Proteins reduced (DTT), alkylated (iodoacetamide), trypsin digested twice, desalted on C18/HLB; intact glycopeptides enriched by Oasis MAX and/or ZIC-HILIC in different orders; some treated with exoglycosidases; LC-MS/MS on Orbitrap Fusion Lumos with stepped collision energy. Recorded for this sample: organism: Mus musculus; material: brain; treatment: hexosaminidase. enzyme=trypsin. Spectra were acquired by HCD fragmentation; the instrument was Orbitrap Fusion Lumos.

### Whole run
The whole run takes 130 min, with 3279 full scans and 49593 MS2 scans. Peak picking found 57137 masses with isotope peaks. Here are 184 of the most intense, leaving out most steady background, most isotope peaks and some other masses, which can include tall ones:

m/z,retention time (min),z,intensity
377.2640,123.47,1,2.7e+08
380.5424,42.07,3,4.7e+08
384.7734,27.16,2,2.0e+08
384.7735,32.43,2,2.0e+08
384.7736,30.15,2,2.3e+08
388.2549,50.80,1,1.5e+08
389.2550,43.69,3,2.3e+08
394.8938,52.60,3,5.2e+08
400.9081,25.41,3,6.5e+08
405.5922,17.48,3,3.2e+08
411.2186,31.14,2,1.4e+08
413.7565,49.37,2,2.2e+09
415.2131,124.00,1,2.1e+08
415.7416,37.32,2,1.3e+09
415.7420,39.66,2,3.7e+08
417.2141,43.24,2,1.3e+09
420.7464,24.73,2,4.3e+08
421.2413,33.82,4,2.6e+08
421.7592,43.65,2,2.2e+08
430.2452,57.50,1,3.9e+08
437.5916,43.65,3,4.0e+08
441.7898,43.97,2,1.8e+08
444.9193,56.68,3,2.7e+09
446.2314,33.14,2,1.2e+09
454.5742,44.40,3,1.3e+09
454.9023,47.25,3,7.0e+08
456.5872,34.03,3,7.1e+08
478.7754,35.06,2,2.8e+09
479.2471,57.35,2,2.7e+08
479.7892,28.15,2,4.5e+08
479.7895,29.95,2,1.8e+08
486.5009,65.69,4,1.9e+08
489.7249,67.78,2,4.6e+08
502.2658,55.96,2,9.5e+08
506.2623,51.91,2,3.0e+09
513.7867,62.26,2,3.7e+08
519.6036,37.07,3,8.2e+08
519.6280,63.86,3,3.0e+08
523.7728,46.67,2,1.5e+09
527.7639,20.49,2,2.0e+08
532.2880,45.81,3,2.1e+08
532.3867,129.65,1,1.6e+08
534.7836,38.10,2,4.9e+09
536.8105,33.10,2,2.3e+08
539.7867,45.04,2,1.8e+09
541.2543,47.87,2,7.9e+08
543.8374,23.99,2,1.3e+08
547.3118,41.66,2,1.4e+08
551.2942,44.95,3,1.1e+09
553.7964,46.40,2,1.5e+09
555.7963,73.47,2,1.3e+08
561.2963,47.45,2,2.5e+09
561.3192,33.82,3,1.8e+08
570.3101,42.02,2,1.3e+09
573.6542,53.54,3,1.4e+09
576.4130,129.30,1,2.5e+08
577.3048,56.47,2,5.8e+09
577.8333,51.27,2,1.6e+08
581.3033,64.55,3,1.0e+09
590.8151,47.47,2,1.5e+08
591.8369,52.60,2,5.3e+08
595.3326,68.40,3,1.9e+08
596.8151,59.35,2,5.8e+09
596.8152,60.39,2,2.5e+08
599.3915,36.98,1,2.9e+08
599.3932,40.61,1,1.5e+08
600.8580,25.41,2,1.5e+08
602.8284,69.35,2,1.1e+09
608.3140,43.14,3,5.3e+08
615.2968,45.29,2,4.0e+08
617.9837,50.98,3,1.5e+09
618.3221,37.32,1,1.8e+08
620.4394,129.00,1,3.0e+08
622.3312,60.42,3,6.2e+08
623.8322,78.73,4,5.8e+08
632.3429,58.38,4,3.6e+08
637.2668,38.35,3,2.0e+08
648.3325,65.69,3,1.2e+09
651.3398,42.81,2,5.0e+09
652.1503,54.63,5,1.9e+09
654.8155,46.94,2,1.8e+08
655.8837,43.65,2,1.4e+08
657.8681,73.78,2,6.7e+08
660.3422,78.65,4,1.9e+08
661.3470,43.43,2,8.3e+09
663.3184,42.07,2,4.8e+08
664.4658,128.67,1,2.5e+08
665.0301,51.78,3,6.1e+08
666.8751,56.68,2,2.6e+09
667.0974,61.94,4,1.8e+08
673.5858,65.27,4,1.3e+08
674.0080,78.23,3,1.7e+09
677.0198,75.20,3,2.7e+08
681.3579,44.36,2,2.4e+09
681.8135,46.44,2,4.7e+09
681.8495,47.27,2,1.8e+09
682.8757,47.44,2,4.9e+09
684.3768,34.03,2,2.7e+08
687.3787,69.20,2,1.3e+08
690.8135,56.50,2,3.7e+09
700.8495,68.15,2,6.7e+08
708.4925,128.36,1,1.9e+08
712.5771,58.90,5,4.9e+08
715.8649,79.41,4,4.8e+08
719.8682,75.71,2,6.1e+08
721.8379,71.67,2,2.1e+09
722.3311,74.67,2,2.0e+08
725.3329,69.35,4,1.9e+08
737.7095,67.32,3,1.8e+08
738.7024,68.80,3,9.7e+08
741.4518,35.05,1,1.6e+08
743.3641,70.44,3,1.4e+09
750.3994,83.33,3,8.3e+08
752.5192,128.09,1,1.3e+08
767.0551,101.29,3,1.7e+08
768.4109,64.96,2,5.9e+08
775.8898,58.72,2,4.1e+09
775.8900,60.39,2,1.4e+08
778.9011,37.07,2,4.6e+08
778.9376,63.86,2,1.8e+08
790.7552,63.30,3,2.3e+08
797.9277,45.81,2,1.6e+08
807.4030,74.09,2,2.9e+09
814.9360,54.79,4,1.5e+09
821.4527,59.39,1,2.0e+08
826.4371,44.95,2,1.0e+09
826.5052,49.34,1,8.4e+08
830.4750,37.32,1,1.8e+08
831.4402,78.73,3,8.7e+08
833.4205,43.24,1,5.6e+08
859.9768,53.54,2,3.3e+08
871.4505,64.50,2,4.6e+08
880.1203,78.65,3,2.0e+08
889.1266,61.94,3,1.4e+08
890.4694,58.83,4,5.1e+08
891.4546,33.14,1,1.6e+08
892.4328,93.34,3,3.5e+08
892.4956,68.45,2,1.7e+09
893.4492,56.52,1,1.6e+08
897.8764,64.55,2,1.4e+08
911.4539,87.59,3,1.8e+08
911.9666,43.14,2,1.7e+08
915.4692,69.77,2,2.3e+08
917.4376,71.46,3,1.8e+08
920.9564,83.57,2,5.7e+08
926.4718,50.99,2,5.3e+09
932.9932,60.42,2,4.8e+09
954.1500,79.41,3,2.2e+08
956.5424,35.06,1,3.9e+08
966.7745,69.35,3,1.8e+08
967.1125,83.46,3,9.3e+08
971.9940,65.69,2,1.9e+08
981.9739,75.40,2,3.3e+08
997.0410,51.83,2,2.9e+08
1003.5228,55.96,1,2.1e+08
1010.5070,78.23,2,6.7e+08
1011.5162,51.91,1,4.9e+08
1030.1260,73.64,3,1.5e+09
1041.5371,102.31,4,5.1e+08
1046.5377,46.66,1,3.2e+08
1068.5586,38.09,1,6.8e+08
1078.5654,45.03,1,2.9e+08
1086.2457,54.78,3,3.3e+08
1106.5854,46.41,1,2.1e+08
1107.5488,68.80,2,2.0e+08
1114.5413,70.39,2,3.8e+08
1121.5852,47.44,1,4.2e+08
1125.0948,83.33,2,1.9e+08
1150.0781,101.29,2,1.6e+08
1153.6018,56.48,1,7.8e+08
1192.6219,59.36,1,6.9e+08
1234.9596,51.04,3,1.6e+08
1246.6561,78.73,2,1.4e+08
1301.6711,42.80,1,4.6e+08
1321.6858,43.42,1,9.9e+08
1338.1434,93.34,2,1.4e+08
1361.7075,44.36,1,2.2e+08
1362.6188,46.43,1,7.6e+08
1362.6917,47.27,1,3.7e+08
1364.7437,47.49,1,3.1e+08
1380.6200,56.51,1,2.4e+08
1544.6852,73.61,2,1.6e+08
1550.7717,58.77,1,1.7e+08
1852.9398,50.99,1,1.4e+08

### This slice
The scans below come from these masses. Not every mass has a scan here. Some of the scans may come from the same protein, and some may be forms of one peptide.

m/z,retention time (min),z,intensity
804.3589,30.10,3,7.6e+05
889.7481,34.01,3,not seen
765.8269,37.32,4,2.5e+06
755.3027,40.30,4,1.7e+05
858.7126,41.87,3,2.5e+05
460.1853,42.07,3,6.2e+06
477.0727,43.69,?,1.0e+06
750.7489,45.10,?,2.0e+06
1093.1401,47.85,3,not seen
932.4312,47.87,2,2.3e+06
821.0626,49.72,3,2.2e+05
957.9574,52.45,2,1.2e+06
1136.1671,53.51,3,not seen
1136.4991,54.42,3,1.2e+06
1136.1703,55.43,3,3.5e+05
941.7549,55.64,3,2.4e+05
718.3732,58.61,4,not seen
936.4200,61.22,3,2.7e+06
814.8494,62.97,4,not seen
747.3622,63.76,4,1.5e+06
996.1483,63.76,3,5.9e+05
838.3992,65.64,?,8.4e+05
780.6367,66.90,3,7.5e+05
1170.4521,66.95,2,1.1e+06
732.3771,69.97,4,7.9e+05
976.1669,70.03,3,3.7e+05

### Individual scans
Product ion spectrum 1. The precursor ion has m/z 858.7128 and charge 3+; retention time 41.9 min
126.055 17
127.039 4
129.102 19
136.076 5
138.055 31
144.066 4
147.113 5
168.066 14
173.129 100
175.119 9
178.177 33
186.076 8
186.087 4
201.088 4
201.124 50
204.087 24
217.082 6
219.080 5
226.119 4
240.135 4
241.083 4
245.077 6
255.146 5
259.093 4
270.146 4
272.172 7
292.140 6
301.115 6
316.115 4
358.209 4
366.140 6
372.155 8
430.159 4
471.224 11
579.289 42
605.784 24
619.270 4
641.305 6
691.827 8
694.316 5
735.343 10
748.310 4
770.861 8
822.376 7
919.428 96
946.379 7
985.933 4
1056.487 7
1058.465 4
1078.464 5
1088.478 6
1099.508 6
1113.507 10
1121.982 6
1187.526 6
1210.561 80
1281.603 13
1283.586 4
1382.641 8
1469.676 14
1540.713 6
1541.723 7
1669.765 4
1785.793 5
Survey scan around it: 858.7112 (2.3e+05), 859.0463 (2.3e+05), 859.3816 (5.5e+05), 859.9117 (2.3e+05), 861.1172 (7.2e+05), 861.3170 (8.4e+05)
Leading candidate: TVMSGENADEASTAPGHPQDGSYPR (99%)
From: Potassium voltage-gated channel subfamily A member 1 (Kcna1, P16388)
Ions assigned: Imm-Y = 136.076; a2 = 173.129; y1 = 175.119; int. NA = 186.087; int. EA = 201.088; b2 = 201.124; int. DE-CO = 217.082; int. MS = 219.080; int. PQ = 226.119; int. DE = 245.077; y2-NH3 = 255.146; int. TAP = 270.146; y2 = 272.172; int. PGH = 292.140; int. GEN = 301.115; int. ADE = 316.115; int. ENAD = 430.159; y5 = 579.289; y11 2+ = 605.784; y12 2+ = 641.305; y13 2+ = 691.827; y6 = 694.316; y14 2+ = 735.343; y15 2+ = 770.861; y7 = 822.376; y8 = 919.428; y9 = 1056.487; y21 2+ = 1078.464; y10 = 1113.507; y22 2+ = 1121.982; y11 = 1210.561; y12 = 1281.603; y13 = 1382.641; y14 = 1469.676; y15 = 1540.713; y15 isotope = 1541.723; y16 = 1669.765

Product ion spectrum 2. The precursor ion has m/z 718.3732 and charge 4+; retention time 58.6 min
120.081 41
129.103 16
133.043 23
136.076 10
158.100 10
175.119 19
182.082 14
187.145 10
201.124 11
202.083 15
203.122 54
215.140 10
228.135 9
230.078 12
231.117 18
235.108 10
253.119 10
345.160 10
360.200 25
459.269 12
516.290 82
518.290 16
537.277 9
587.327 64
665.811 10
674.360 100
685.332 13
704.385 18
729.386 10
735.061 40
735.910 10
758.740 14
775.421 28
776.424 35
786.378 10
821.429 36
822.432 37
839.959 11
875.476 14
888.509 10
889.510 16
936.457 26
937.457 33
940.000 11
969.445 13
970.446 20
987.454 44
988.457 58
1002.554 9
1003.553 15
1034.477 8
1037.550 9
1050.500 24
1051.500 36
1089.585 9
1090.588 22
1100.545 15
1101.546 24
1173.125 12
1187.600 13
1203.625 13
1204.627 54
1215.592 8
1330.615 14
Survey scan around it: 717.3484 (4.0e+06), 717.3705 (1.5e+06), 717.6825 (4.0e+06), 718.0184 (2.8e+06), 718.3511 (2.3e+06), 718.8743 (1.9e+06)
Leading candidate: unidentified
A peptide near this m/z would explain some peaks: LTGFHETSNINDFSAGVANR, charge 3, m/z 717.35; its peaks: y1 = 175.119; b2 = 215.140; y3 = 360.200; y4 = 459.269; y5 = 516.290; y6 = 587.327; y7 = 674.360; b6 = 685.332; b7 = 786.378; y8 = 821.429; y9 = 936.457; b9 = 987.454; y10 = 1050.500

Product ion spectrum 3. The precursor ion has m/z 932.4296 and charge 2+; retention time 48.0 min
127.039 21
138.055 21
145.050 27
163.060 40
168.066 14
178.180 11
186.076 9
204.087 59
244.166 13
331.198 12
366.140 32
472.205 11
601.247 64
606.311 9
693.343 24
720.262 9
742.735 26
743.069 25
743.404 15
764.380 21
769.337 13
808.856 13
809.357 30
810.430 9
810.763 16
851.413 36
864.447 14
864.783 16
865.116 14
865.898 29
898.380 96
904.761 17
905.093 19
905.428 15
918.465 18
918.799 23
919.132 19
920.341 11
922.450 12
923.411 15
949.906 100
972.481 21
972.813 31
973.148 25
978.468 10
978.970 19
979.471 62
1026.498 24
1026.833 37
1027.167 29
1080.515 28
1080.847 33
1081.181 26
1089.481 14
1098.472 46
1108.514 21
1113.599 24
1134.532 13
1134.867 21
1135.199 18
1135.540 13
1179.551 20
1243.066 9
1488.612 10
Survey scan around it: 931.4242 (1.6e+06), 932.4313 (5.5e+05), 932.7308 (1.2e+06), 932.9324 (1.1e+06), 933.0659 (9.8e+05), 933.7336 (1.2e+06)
Leading candidate: GSPTAAEGEAASAASSTSSPK (70%)
From: Myristoylated alanine-rich C-kinase substrate (MARCKS, P29966, Homo sapiens), if the peptide is right
Ions assigned: y2 = 244.166; y3 = 331.198; y6 = 606.311; y7 = 693.343; y8 = 764.380; y10-NH3 = 905.428; y10 = 922.450

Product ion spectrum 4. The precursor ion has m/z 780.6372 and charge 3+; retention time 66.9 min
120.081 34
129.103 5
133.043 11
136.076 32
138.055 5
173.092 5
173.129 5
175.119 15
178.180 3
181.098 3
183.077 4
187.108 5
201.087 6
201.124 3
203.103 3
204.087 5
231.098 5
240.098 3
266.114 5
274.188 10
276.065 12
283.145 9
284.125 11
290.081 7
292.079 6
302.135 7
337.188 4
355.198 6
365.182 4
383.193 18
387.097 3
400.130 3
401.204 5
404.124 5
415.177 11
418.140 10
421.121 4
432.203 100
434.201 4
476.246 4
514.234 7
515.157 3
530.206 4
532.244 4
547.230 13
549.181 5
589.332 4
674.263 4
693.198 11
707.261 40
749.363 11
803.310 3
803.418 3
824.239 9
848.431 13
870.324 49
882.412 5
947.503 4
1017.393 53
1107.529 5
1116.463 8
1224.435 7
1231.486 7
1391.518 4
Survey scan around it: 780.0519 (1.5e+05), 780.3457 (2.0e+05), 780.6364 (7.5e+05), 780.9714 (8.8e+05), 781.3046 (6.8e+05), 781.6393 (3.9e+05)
Leading candidate: EATVMC(cam)EQC(cam)DVFYC(cam)DPC(cam)R (99%)
From: E3 ubiquitin-protein ligase TRIM9 (Trim9, Q8C7M3)
Ions assigned: Imm-F = 120.081; Imm-C(cam) = 133.043; Imm-Y = 136.076; a2 = 173.092; int. TV-CO = 173.129; y1 = 175.119; b2-H2O = 183.077; b2 = 201.087; int. TV = 201.124; int. C(cam)D = 276.065; b3-H2O = 284.125; int. C(cam)E = 290.081; int. MC(cam) = 292.079; b3 = 302.135; b4-H2O = 383.193; int. C(cam)EQ-H2O = 400.130; b4 = 401.204; int. QC(cam)D = 404.124; y3-NH3 = 415.177; int. C(cam)EQ = 418.140; int. MC(cam)E = 421.121; y3 = 432.203; b5-H2O = 514.234; y4-NH3 = 530.206; b5 = 532.244; y4 = 547.230; int. MC(cam)EQ = 549.181; b6-H2O = 674.263; y5 = 707.261; b7-H2O = 803.310; y6 = 870.324; y7 = 1017.393; y8 = 1116.463; b10 = 1224.435; y9 = 1231.486; y10 = 1391.518

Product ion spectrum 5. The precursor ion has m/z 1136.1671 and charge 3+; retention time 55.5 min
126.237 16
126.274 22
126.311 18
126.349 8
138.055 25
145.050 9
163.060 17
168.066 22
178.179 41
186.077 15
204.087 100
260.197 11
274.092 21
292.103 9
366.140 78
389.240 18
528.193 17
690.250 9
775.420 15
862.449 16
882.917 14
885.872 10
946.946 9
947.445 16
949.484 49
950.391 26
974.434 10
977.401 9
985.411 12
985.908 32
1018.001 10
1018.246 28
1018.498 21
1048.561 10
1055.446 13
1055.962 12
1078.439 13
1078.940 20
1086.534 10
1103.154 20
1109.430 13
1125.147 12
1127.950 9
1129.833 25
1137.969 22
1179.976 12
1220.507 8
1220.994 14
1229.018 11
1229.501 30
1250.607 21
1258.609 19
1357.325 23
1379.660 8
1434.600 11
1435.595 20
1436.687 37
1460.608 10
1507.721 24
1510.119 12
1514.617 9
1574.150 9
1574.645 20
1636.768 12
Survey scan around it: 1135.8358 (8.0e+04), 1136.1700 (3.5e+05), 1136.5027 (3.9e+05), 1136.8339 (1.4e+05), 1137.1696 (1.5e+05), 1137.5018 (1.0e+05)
Leading candidate: GQDN(deam)QDSSHQESSLQQEAGEDSVSSGETVELK (30%) / GQ(deam)DNQDSSHQESSLQQEAGEDSVSSGETVELK (20%) / GQDNQ(deam)DSSHQESSLQQEAGEDSVSSGETVELK (20%) / GQDNQDSSHQ(deam)ESSLQQEAGEDSVSSGETVELK (15%)
Positional isomers that this scan does not fully resolve.
From: Oxidation resistance protein 1 (Oxr1, Q4KMM3)
Ions assigned, assuming the first: y2 = 260.197; y3 = 389.240; y7 = 775.420; y8 = 862.449; y17 2+ = 882.917; b16 2+ = 885.872; y18 2+ = 946.946; y18 2+ isotope = 947.445; y9 = 949.484; b17 2+ = 950.391; b18-NH3 2+ = 977.401; b18 2+ = 985.908; y10 = 1048.561; b20 2+ = 1078.940; b21-NH3 2+ = 1127.950; b22 2+ = 1179.976; b23-H2O 2+ = 1220.507; b23-NH3 2+ = 1220.994; b23 2+ = 1229.501; y12 = 1250.607; y13 = 1379.660; y14 = 1436.687; y15 = 1507.721; b14 = 1514.617; b30 2+ = 1574.150; b30 2+ isotope = 1574.645; y16 = 1636.768

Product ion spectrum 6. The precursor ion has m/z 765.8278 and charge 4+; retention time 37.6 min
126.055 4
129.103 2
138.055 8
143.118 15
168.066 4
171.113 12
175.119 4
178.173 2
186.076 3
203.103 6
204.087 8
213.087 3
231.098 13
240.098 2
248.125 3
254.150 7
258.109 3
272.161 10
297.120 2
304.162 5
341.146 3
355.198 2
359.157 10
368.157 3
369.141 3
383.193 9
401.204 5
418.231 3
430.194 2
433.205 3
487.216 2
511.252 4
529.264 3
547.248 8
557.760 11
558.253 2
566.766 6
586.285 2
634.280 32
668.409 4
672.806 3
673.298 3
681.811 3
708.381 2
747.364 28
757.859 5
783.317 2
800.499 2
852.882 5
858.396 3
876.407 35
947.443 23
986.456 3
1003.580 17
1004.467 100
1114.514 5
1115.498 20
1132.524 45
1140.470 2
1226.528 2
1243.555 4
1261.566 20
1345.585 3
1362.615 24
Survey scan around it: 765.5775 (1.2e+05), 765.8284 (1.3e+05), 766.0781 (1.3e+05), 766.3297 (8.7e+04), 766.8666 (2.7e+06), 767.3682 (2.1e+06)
Leading candidate: HDNEDTASASEGSNMIGTEETNFDRGYI (60%)
From: Syndetin (VPS50, Q96JG6, Homo sapiens), if the peptide is right
Ions assigned: y9 2+ = 557.760; y11 2+ = 672.806; y13 2+ = 757.859; y9 = 1114.514; y10-NH3 = 1226.528; y10 = 1243.555

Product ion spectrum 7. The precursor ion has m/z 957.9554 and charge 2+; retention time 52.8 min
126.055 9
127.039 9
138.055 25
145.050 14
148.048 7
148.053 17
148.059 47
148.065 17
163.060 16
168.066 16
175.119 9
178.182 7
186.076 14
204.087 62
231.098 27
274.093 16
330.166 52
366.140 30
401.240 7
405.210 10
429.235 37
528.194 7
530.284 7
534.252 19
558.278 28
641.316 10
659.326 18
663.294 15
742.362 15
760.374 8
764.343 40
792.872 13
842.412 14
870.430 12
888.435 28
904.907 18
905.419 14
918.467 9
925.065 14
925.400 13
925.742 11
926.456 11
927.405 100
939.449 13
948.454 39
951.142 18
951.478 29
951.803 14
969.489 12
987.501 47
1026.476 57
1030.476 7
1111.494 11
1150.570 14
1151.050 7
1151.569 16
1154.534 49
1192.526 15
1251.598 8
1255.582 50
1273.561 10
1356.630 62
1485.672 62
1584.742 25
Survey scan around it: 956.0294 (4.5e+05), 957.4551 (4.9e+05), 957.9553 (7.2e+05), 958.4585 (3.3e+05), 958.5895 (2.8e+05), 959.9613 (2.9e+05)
Leading candidate: no reliable match
A peptide near this m/z would explain some peaks: TEVVETTQVYTEEETR, charge 2, m/z 957.46; its peaks: y1 = 175.119; b2 = 231.098; b3 = 330.166; y3 = 405.210; b4 = 429.235; y4 = 534.252; b5 = 558.278; b6 = 659.326; y5 = 663.294; b7 = 760.374; y6 = 764.343; b8 = 888.435; y7 = 927.405; b9 = 987.501; y8 = 1026.476; b10 = 1150.570; y9 = 1154.534; y10 = 1255.582; y11 = 1356.630; y12 = 1485.672; y13 = 1584.742

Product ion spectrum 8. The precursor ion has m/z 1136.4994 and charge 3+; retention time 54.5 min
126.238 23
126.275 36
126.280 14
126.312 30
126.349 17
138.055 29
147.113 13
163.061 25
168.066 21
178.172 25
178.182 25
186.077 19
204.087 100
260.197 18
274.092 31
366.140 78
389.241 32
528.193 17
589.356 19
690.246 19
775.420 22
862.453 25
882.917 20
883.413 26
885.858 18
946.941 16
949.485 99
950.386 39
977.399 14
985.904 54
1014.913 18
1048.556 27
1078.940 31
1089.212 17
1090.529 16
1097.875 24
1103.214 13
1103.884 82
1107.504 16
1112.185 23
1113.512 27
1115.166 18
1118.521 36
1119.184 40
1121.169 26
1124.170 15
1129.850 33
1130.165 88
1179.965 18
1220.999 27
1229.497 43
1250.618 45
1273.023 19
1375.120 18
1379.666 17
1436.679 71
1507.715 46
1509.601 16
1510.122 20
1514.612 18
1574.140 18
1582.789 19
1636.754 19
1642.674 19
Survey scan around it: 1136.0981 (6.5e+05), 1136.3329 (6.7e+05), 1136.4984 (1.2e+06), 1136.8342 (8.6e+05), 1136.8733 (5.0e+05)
Leading candidate: GQ(deam)DNQDSSHQESSLQQEAGEDSVSSGETVELK with an M+1 precursor (90%)
From: Oxidation resistance protein 1 (Oxr1, Q4KMM3)
Ions assigned: y1 = 147.113; y2 = 260.197; y3 = 389.241; y5 = 589.356; y7 = 775.420; y8 = 862.453; y17 2+ = 882.917; y17 2+ isotope = 883.413; b16 2+ = 885.858; y18 2+ = 946.941; y9 = 949.485; b17 2+ = 950.386; b18-NH3 2+ = 977.399; b18 2+ = 985.904; y10 = 1048.556; b20 2+ = 1078.940; y21 2+ = 1090.529; precursor-H2O 3+ = 1130.165; b22 2+ = 1179.965; b23-NH3 2+ = 1220.999; b23 2+ = 1229.497; y12 = 1250.618; b24 2+ = 1273.023; y13 = 1379.666; y14 = 1436.679; y15 = 1507.715; b14 = 1514.612; b30 2+ = 1574.140; y16 = 1636.754; b15 = 1642.674

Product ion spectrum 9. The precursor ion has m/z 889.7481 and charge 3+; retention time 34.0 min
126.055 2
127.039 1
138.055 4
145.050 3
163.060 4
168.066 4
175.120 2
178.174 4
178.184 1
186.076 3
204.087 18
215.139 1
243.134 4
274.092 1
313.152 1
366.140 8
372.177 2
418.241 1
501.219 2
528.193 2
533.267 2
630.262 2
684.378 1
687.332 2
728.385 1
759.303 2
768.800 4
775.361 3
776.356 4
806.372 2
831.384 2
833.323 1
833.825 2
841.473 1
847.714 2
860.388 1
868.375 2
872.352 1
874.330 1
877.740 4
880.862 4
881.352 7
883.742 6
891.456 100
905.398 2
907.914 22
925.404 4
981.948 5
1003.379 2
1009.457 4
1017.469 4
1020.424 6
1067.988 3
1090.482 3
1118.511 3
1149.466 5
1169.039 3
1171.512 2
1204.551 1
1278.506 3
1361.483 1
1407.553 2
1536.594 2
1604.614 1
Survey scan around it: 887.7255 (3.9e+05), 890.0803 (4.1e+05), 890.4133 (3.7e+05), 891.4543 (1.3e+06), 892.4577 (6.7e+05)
Leading candidate: SATATTTAIATTTTTTSAGHSDC(cam)SSHK (90%)
From: Microtubule-associated serine/threonine-protein kinase 4 (Mast4, Q811L6)
Ions assigned: b4-H2O = 313.152; b8-H2O = 687.332; precursor-H2O 3+ = 883.742; y18 2+ = 925.404; y19 2+ = 981.948; y20 2+ = 1017.469; y21 2+ = 1067.988; y22 2+ = 1118.511; y23 2+ = 1169.039; y24 2+ = 1204.551

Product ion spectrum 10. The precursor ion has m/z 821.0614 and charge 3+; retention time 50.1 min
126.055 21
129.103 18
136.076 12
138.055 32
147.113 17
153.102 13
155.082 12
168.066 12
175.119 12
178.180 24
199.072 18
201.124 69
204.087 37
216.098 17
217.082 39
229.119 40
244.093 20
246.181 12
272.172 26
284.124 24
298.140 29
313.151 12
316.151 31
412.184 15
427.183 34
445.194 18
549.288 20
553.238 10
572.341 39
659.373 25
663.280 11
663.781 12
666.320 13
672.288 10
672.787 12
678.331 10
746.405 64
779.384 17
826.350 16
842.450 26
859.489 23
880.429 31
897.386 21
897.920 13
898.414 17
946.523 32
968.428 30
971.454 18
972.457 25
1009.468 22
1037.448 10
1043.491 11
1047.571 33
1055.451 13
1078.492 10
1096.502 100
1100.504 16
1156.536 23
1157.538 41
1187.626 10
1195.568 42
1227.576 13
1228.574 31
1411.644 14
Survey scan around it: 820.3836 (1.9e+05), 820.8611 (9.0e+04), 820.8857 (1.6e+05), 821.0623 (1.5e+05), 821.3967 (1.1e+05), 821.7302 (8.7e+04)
Leading candidate: DSVNHLC(cam)AASSNSATSISSPSQLK (99%)
From: Zinc finger FYVE domain-containing protein (Zfyve9, A2A8R0)
Ions assigned: y1-H2O = 129.103; y1 = 147.113; b3-H2O = 284.124; int. PSQ = 313.151; b5 = 553.238; y5 = 572.341; y6 = 659.373; b13-H2O 2+ = 663.280; b13-NH3 2+ = 663.781; b6 = 666.320; b13 2+ = 672.288; b13 2+ isotope = 672.787; y7 = 746.405; b7 = 826.350; y8 = 859.489; b8 = 897.386; y9 = 946.523; b9 = 968.428; y10 = 1047.571; b10 = 1055.451; y12-H2O = 1187.626

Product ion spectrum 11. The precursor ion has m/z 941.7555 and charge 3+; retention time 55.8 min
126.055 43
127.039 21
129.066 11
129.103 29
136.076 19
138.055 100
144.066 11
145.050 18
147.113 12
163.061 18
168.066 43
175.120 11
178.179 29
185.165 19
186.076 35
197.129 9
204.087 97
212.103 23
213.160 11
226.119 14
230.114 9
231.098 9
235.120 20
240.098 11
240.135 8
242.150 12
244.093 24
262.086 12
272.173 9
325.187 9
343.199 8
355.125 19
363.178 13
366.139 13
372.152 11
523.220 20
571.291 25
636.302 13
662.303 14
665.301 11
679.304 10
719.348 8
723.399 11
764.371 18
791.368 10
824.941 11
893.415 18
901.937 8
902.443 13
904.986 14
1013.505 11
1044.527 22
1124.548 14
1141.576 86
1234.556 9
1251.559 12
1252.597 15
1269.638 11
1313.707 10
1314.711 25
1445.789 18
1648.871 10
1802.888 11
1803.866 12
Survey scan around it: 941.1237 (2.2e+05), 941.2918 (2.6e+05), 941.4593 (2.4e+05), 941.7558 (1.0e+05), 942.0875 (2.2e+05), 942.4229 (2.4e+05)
Leading candidate: LVM(ox)NYSSSSQEMGDHQYTIIC(cam)SEK (70%) / LVMNYSSSSQEM(ox)GDHQYTIIC(cam)SEK (20%)
Positional isomers that this scan does not fully resolve.
From: Syntaxin-binding protein 5-like (Stxbp5l, Q5DQR4)
Ions assigned, assuming the first: y1-H2O = 129.103; Imm-Y = 136.076; y1 = 147.113; a2 = 185.165; b2 = 213.160; y4 = 523.220; y9 2+ = 571.291; y5 = 636.302; y13 2+ = 791.368; y8 = 1013.505; y9-NH3 = 1124.548; y9 = 1141.576

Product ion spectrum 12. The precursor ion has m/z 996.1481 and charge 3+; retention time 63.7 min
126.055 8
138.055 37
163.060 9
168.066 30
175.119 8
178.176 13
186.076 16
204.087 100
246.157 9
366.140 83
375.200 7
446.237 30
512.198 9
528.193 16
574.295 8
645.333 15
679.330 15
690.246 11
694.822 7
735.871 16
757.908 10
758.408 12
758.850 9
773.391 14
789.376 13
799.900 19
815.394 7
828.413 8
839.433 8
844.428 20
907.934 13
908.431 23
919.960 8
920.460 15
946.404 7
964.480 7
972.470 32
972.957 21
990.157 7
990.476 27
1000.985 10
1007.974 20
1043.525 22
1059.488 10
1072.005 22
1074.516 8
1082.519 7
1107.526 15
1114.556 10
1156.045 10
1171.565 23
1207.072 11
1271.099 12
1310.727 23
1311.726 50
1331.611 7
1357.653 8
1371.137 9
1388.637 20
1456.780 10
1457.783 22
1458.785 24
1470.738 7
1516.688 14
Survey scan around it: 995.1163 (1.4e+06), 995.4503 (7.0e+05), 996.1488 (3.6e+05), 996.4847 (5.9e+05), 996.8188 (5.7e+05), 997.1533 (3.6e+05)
Leading candidate: HHQEEVGELLGQIQGC(cam)GAAQAQAQAEAR (99%)
From: Neurofilament heavy polypeptide (Nefh, P19246)
Ions assigned: y1 = 175.119; y2 = 246.157; y3 = 375.200; y4 = 446.237; y5 = 574.295; y6 = 645.333; b12 2+ = 679.330; y14 2+ = 694.822; b13 2+ = 735.871; y15 2+ = 758.850; y7 = 773.391; b14 2+ = 799.900; y16 2+ = 815.394; b15 2+ = 828.413; y8 = 844.428; y18 2+ = 907.934; b16 2+ = 908.431; b8 = 946.404; y19 2+ = 964.480; precursor-NH3 3+ = 990.476; b19 2+ = 1007.974; y10 = 1043.525; b9 = 1059.488; b20 2+ = 1072.005; b21 2+ = 1107.526; y11 = 1114.556; b23 2+ = 1207.072; b24 2+ = 1271.099; y13 = 1331.611; b12 = 1357.653; b26 2+ = 1371.137; y14 = 1388.637; b13 = 1470.738; y15 = 1516.688

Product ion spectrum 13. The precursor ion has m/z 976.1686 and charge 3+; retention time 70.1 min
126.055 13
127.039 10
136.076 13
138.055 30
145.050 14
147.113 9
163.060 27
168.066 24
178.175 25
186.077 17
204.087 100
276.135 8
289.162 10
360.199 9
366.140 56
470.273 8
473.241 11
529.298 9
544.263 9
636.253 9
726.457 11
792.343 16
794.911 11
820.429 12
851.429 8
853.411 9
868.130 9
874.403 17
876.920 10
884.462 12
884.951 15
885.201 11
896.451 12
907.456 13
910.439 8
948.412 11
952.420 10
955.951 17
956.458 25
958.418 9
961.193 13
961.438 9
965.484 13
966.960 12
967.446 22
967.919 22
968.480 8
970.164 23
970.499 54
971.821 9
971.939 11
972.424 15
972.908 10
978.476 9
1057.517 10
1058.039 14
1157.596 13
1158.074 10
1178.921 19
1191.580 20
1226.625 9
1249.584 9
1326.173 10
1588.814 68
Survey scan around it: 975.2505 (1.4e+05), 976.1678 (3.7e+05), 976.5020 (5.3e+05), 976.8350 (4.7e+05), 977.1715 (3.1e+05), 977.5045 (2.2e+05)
Leading candidate: FQVTHTVALGTIGESNYHFGVTYVGTK (90%)
From: Mitochondrial import receptor subunit TOM40 homolog (Tomm40, Q9QYA2)
Ions assigned: Imm-Y = 136.076; y1 = 147.113; b2 = 276.135; y24 3+ = 851.429; b8 = 884.462; y18-H2O 2+ = 956.458; y18 2+ = 965.484; precursor-H2O 3+ = 970.164; precursor-NH3 3+ = 970.499; b18 2+ = 978.476; y20 2+ = 1057.517; y22 2+ = 1157.596; y25 2+ = 1326.173

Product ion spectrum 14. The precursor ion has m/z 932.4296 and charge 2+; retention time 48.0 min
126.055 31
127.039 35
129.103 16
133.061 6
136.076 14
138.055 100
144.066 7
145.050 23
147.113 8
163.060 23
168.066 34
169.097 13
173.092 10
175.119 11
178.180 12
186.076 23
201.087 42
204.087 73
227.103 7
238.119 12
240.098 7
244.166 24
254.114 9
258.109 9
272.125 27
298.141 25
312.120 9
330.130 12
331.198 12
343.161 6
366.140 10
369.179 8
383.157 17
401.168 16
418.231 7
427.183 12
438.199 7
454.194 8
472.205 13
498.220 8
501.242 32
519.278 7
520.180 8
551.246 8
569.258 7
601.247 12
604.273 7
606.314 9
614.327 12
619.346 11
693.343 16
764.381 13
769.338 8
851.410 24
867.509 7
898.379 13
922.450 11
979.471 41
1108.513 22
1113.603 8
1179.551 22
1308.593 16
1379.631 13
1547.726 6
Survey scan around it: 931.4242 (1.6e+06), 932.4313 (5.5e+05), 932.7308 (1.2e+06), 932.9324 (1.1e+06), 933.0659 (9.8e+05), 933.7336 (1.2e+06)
Leading candidate: GSPTAAEGEAASAASSTSSPK (90%)
From: Myristoylated alanine-rich C-kinase substrate (MARCKS, P29966, Homo sapiens)
Ions assigned: y1-H2O = 129.103; y1 = 147.113; y2 = 244.166; y3 = 331.198; b4 = 343.161; y4 = 418.231; y5 = 519.278; y6 = 606.314; y7 = 693.343; y8 = 764.381; y10 = 922.450; y15 = 1379.631

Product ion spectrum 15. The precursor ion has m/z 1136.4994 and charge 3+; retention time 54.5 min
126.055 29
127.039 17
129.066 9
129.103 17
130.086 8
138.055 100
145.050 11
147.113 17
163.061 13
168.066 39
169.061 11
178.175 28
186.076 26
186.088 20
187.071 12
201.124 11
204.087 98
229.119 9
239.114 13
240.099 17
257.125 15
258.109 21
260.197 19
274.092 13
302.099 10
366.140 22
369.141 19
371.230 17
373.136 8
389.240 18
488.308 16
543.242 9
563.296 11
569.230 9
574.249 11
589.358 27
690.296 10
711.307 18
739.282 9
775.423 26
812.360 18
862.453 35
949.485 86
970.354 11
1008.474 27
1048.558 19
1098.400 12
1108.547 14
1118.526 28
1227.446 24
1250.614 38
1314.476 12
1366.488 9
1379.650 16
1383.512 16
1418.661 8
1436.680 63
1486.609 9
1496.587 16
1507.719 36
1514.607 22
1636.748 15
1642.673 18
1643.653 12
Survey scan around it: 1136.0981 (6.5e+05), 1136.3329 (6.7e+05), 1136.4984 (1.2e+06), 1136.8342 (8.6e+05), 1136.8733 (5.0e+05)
Leading candidate: GQ(deam)DNQDSSHQESSLQQEAGEDSVSSGETVELK with an M+1 precursor (85%)
From: Oxidation resistance protein 1 (Oxr1, Q4KMM3)
Ions assigned: int. AG = 129.066; y1-H2O = 129.103; y1-NH3 = 130.086; y1 = 147.113; b2-H2O = 169.061; b2 = 187.071; int. SL = 201.124; int. VE = 229.119; int. QE-H2O = 240.099; int. QQ = 257.125; int. QE = 258.109; y2 = 260.197; b3 = 302.099; y3-H2O = 371.230; int. AGED = 373.136; y3 = 389.240; y4 = 488.308; y5 = 589.358; y7 = 775.423; y8 = 862.453; y9 = 949.485; b9 = 970.354; y10 = 1048.558; b10 = 1098.400; b11 = 1227.446; y12 = 1250.614; b12 = 1314.476; y13 = 1379.650; b13-H2O = 1383.512; y14-H2O = 1418.661; y14 = 1436.680; a14 = 1486.609; b14-H2O = 1496.587; y15 = 1507.719; b14 = 1514.607; y16 = 1636.748; b15 = 1642.673

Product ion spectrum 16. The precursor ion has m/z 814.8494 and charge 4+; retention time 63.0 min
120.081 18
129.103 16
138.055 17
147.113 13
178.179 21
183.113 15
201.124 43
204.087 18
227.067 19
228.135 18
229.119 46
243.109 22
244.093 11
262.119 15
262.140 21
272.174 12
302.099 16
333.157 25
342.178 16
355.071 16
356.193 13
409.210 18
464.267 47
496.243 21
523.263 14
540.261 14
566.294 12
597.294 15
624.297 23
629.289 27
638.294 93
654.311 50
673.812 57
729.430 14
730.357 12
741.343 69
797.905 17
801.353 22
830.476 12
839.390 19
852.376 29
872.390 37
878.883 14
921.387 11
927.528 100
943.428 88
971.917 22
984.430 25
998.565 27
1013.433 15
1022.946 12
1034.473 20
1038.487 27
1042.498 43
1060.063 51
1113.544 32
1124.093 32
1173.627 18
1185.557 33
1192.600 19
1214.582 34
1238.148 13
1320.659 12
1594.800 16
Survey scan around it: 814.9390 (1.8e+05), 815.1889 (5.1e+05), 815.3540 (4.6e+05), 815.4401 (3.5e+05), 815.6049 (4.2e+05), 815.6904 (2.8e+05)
Leading candidate: MTVAHM(ox)WFDNQIHEADTTEN(deam)QSGVSFDK with an M+1 precursor (35%) / MTVAHM(ox)WFDNQIHEADTTEN(deam)Q(deam)SGVSFDK (25%) / MTVAHMW(ox)FDNQIHEADTTEN(deam)Q(deam)SGVSFDK (10%) / MTVAHM(ox)WFDNQIHEADTTENQ(deam)SGVSFDK with an M+1 precursor (10%)
From: Sodium/potassium-transporting ATPase subunit alpha-1 (Atp1a1, Q8VDN2), if the peptide is right
Ions assigned, assuming the first: Imm-F = 120.081; y1-H2O = 129.103; y1 = 147.113; y2 = 262.140; y3 = 409.210; y4 = 496.243; b5 = 540.261; b14 2+ = 878.883; b16 2+ = 971.917; b17-H2O 2+ = 1013.433

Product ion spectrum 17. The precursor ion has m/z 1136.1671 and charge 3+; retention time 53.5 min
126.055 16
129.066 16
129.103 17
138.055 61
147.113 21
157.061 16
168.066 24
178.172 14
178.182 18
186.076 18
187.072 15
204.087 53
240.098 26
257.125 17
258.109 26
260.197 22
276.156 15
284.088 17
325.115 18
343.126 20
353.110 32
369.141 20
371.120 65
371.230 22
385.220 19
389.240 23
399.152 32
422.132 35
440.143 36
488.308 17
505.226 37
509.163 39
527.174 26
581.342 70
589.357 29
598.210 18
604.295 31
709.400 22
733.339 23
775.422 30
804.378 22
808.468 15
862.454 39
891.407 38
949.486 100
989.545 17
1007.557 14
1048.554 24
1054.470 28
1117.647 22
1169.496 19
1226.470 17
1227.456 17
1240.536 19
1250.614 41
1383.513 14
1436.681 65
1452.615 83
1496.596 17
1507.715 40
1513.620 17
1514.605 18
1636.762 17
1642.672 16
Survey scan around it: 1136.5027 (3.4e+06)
Leading candidate: GQ(deam)DNQDSSHQESSLQQEAGEDSVSSGETVELK (85%) / GQDNQ(deam)DSSHQESSLQQEAGEDSVSSGETVELK (5%)
Positional isomers that this scan does not fully resolve.
From: Oxidation resistance protein 1 (Oxr1, Q4KMM3)
Ions assigned, assuming the first: y1-H2O = 129.103; y1 = 147.113; b2 = 187.072; int. EAG-H2O = 240.098; int. EAG = 258.109; y2 = 260.197; b3-H2O = 284.088; y3-H2O = 371.230; y3 = 389.240; y4 = 488.308; b5-NH3 = 527.174; y5 = 589.357; y7 = 775.422; y8 = 862.454; y9 = 949.486; y10 = 1048.554; b11 = 1227.456; y12 = 1250.614; b13-H2O = 1383.513; y14 = 1436.681; b14-H2O = 1496.596; y15 = 1507.715; b14 = 1514.605; y16 = 1636.762; b15 = 1642.672

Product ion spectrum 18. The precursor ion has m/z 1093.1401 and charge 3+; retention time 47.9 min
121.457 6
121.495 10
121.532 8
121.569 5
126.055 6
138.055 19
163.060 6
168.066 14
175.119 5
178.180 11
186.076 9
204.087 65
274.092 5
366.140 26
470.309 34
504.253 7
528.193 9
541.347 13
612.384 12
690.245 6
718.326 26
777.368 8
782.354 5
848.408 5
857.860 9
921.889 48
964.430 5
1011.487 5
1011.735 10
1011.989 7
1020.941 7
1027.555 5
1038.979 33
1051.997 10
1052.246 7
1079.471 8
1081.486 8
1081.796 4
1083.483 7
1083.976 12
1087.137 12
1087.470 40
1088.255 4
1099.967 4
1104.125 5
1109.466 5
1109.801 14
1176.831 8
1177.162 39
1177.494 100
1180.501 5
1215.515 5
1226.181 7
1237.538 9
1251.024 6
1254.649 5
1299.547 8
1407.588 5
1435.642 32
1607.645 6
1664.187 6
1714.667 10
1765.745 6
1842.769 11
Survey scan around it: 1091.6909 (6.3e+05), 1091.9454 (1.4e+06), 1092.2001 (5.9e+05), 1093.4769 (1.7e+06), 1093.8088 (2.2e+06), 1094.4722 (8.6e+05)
Leading candidate: AADAHVDAHYYEQNEQPTGTC(cam)AAC(cam)ITGGNR (90%)
From: Adenosine kinase (Adk, P55264)
Ions assigned: y1 = 175.119; y5 = 504.253; y14 2+ = 718.326; y7 = 777.368; y15 2+ = 782.354; y8 = 848.408; b15 2+ = 857.860; b16 2+ = 921.889; b18 2+ = 1020.941; y10 = 1079.471; precursor-H2O 3+ = 1087.137; precursor-NH3 3+ = 1087.470; b20 2+ = 1099.967; b22 2+ = 1215.515; y12 = 1237.538; b23 2+ = 1251.024; y14 = 1435.642; b16 = 1842.769

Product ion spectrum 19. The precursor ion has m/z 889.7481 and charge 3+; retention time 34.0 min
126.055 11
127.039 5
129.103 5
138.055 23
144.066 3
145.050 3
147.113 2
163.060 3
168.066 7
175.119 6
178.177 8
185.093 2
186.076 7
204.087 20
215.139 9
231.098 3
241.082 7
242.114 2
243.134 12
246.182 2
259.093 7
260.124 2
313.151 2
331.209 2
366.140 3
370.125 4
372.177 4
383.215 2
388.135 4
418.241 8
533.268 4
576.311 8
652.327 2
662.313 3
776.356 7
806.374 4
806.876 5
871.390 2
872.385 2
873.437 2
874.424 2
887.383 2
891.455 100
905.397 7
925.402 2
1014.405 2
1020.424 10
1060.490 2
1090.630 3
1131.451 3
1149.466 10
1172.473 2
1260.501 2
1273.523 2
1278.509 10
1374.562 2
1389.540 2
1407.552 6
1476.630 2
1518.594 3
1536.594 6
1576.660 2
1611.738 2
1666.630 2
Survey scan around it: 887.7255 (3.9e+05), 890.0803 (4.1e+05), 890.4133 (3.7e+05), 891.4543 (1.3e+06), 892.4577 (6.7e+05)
Leading candidate: SATATTTAIATTTTTTSAGHSDC(cam)SSHK (90%)
From: Microtubule-associated serine/threonine-protein kinase 4 (Mast4, Q811L6)
Ions assigned: y1-H2O = 129.103; y1 = 147.113; b3-H2O = 242.114; b3 = 260.124; b4-H2O = 313.151; y18 2+ = 925.402; y9 = 1014.405; y11 = 1172.473; y12 = 1273.523; y13 = 1374.562; y15 = 1576.660

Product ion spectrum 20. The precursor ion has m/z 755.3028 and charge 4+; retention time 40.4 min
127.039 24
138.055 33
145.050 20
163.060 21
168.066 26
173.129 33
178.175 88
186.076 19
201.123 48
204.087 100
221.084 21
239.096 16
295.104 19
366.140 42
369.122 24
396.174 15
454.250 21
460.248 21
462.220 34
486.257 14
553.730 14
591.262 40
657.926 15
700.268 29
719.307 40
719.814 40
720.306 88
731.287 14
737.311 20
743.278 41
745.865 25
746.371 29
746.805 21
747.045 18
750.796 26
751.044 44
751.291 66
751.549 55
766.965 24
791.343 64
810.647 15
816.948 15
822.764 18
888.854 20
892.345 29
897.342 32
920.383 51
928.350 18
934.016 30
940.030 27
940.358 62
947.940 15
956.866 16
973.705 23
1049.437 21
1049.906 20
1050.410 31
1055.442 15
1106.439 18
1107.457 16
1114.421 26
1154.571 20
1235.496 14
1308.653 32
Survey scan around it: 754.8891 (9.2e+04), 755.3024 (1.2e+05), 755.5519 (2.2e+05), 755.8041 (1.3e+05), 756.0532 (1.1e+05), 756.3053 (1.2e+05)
Leading candidate: VTEGVTEEEDKEAQGQEGEEAEEGEEK with an iron(III) ion in place of three protons (+52.911 Da) (unlocalised) (40%)
From: Neurofilament heavy polypeptide (Nefh, P19246), if the peptide is right
Ions assigned: a2 = 173.129; b2 = 201.123; y7 2+ = 396.174; y4 = 462.220; b5 = 486.257; y10 2+ = 553.730; y5 = 591.262; b12 2+ = 700.268; y6 = 720.306; precursor-H2O 4+ = 750.796; precursor-NH3 4+ = 751.044; precursor-NH3 4+ isotope = 751.291; y7 = 791.343; b16 2+ = 892.345; y8 = 920.383; y25 3+ = 940.030; y25 3+ isotope = 940.358; b17 2+ = 956.866; y26 3+ = 973.705; y9 = 1049.437; b19 2+ = 1049.906; b19 2+ isotope = 1050.410; y10 = 1106.439; b20 2+ = 1114.421; y11 = 1235.496

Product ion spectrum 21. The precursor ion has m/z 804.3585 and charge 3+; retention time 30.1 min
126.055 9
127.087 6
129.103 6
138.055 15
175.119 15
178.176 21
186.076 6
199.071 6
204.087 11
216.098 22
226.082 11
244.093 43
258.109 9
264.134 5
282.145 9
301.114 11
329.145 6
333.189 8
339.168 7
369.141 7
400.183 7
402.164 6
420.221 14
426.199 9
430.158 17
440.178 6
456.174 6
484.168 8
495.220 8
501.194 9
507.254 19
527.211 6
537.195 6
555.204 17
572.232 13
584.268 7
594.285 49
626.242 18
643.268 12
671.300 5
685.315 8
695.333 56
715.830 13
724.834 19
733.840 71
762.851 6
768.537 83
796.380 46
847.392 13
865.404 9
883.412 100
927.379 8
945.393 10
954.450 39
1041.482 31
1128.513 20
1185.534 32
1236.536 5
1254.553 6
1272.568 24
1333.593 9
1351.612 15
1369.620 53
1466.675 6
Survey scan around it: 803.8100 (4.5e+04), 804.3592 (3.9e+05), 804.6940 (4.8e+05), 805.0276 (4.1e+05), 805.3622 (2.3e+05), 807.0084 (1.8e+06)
Leading candidate: NEGEAAASTGGPPSGSSASTTSSSSAR (99%)
From: Cyclin-dependent kinase 5 activator 2 (Cdk5r2, O35926)
Ions assigned: y1 = 175.119; a2 = 216.098; b2-H2O = 226.082; b2 = 244.093; int. GEA = 258.109; int. PPS-H2O = 264.134; int. PPS = 282.145; b3 = 301.114; int. GEAA = 329.145; y3 = 333.189; y7-H2O 2+ = 339.168; a4 = 402.164; y4 = 420.221; int. PPSGS = 426.199; b4 = 430.158; b5-NH3 = 484.168; b5 = 501.194; y5 = 507.254; b6-NH3 = 555.204; b6 = 572.232; y13-H2O 2+ = 584.268; y6 = 594.285; b7-NH3 = 626.242; b7 = 643.268; y15 2+ = 685.315; y7 = 695.333; y16-H2O 2+ = 724.834; y16 2+ = 733.840; y8 = 796.380; y9-H2O = 865.404; y9 = 883.412; b11-H2O = 927.379; b11 = 945.393; y10 = 954.450; y11 = 1041.482; y12 = 1128.513; y13 = 1185.534; y14-H2O = 1254.553; y14 = 1272.568; y15-H2O = 1351.612; y15 = 1369.620; y16 = 1466.675

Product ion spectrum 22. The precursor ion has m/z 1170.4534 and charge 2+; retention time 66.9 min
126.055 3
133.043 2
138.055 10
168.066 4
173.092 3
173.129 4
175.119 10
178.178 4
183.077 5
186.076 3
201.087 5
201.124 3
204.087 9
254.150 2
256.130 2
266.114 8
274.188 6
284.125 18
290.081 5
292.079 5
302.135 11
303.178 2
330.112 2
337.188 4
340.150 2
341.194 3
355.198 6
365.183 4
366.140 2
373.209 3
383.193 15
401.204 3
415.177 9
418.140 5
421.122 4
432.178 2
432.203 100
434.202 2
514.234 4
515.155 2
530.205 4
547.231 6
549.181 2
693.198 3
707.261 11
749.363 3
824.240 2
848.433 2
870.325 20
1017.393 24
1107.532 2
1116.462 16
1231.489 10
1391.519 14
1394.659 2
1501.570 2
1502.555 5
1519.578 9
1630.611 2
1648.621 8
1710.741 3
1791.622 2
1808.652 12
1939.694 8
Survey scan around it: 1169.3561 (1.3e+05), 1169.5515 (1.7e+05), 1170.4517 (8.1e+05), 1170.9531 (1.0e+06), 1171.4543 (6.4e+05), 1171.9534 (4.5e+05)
Same neutral mass as scan 4, at another charge and at about the same time. Shared peaks include that scan's y3, y4, y5, y6, y7, y8, y9 and y10.
Leading candidate: EATVMC(cam)EQC(cam)DVFYC(cam)DPC(cam)R (99%)
From: E3 ubiquitin-protein ligase TRIM9 (Trim9, Q8C7M3)
Ions assigned: Imm-C(cam) = 133.043; a2 = 173.092; int. TV-CO = 173.129; y1 = 175.119; b2-H2O = 183.077; b2 = 201.087; int. TV = 201.124; b3-H2O = 284.125; int. C(cam)E = 290.081; int. MC(cam) = 292.079; b3 = 302.135; a4 = 373.209; b4-H2O = 383.193; b4 = 401.204; y3-NH3 = 415.177; int. C(cam)EQ = 418.140; int. MC(cam)E = 421.122; y3 = 432.203; b5-H2O = 514.234; y4-NH3 = 530.205; y4 = 547.231; int. MC(cam)EQ = 549.181; y5 = 707.261; y6 = 870.325; y7 = 1017.393; y8 = 1116.462; y9 = 1231.489; y10 = 1391.519; y11-H2O = 1501.570; y11-NH3 = 1502.555; y11 = 1519.578; y12-H2O = 1630.611; y12 = 1648.621; y13-NH3 = 1791.622; y13 = 1808.652; y14 = 1939.694

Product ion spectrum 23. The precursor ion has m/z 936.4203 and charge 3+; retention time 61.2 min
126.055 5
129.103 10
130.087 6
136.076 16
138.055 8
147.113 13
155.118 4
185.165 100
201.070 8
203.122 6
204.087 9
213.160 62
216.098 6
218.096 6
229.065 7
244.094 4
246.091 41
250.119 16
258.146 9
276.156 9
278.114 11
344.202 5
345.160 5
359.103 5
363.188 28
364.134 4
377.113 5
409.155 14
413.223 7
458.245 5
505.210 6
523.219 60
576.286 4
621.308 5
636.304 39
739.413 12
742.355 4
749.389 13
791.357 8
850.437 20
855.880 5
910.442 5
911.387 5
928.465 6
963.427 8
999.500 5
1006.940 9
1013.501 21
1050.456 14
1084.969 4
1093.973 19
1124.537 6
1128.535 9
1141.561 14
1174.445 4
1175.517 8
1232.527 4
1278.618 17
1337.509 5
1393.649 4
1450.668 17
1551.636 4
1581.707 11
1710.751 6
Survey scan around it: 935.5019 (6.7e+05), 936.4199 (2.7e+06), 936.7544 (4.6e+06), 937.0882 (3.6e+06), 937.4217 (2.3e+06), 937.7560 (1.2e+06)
Leading candidate: LVMNYSSSSQEMGDHQYTIIC(cam)SEK (99%)
From: Syntaxin-binding protein 5-like (Stxbp5l, Q5DQR4)
Ions assigned: y1-H2O = 129.103; y1-NH3 = 130.087; Imm-Y = 136.076; y1 = 147.113; a2 = 185.165; b2 = 213.160; int. SQ = 216.098; int. MN-CO = 218.096; int. MN = 246.091; int. NY-CO = 250.119; y2-H2O = 258.146; y2 = 276.156; int. NY = 278.114; b3 = 344.202; int. VMN = 345.160; int. C(cam)SE-H2O = 359.103; y3 = 363.188; int. C(cam)SE = 377.113; int. MNY = 409.155; b4 = 458.245; y4-H2O = 505.210; y4 = 523.219; b5 = 621.308; y5 = 636.304; y6 = 749.389; y13 2+ = 791.357; y7 = 850.437; y14 2+ = 855.880; y15-NH3 2+ = 911.387; y16 2+ = 963.427; y17 2+ = 1006.940; y8 = 1013.501; y18 2+ = 1050.456; y19-H2O 2+ = 1084.969; y19 2+ = 1093.973; y9-NH3 = 1124.537; y9 = 1141.561; y21 2+ = 1232.527; y10 = 1278.618; y11 = 1393.649; y12 = 1450.668; y13 = 1581.707; y14 = 1710.751

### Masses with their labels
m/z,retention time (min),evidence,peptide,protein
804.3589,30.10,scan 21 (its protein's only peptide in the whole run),NEGEAAASTGGPPSGSSASTTSSSSAR,Cdk5r2 (rests on one peptide)
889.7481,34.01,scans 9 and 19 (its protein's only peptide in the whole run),SATATTTAIATTTTTTSAGHSDC(cam)SSHK,Mast4 (rests on one peptide)
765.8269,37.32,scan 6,HDNEDTASASEGSNMIGTEETNFDRGYI (uncertain),"VPS50, if the peptide is right"
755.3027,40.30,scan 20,VTEGVTEEEDKEAQGQEGEEAEEGEEK + an iron(III) ion in place of three protons (+52.911 Da) (site open) (only a guess),"Nefh, if the peptide is right"
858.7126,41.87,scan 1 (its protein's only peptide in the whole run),TVMSGENADEASTAPGHPQDGSYPR,Kcna1 (rests on one peptide)
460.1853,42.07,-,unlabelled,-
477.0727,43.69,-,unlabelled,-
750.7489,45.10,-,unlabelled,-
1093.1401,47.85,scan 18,AADAHVDAHYYEQNEQPTGTC(cam)AAC(cam)ITGGNR,Adk
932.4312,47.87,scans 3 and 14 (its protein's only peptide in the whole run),GSPTAAEGEAASAASSTSSPK,MARCKS (rests on one peptide)
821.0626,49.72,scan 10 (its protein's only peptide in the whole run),DSVNHLC(cam)AASSNSATSISSPSQLK,Zfyve9 (rests on one peptide)
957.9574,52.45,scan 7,unlabelled,-
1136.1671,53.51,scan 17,GQ(deam)DNQDSSHQESSLQQEAGEDSVSSGETVELK (site uncertain),Oxr1
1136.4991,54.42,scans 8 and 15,GQ(deam)DNQDSSHQESSLQQEAGEDSVSSGETVELK with an M+1 precursor,Oxr1
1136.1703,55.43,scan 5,GQDN(deam)QDSSHQESSLQQEAGEDSVSSGETVELK (site uncertain),Oxr1
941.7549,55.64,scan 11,LVM(ox)NYSSSSQEMGDHQYTIIC(cam)SEK (site uncertain),Stxbp5l
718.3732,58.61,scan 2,unlabelled,-
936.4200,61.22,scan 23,LVMNYSSSSQEMGDHQYTIIC(cam)SEK,Stxbp5l
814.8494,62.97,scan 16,MTVAHM(ox)WFDNQIHEADTTEN(deam)QSGVSFDK with an M+1 precursor (only a guess),"Atp1a1, if the peptide is right"
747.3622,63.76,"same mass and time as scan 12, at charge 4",HHQEEVGELLGQIQGC(cam)GAAQAQAQAEAR,Nefh
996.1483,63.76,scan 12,HHQEEVGELLGQIQGC(cam)GAAQAQAQAEAR,Nefh
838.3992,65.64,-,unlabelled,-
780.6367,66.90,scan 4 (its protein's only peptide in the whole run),EATVMC(cam)EQC(cam)DVFYC(cam)DPC(cam)R,Trim9 (rests on one peptide)
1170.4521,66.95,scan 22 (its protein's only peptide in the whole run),EATVMC(cam)EQC(cam)DVFYC(cam)DPC(cam)R,Trim9 (rests on one peptide)
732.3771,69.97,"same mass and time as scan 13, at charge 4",FQVTHTVALGTIGESNYHFGVTYVGTK,Tomm40
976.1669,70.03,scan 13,FQVTHTVALGTIGESNYHFGVTYVGTK,Tomm40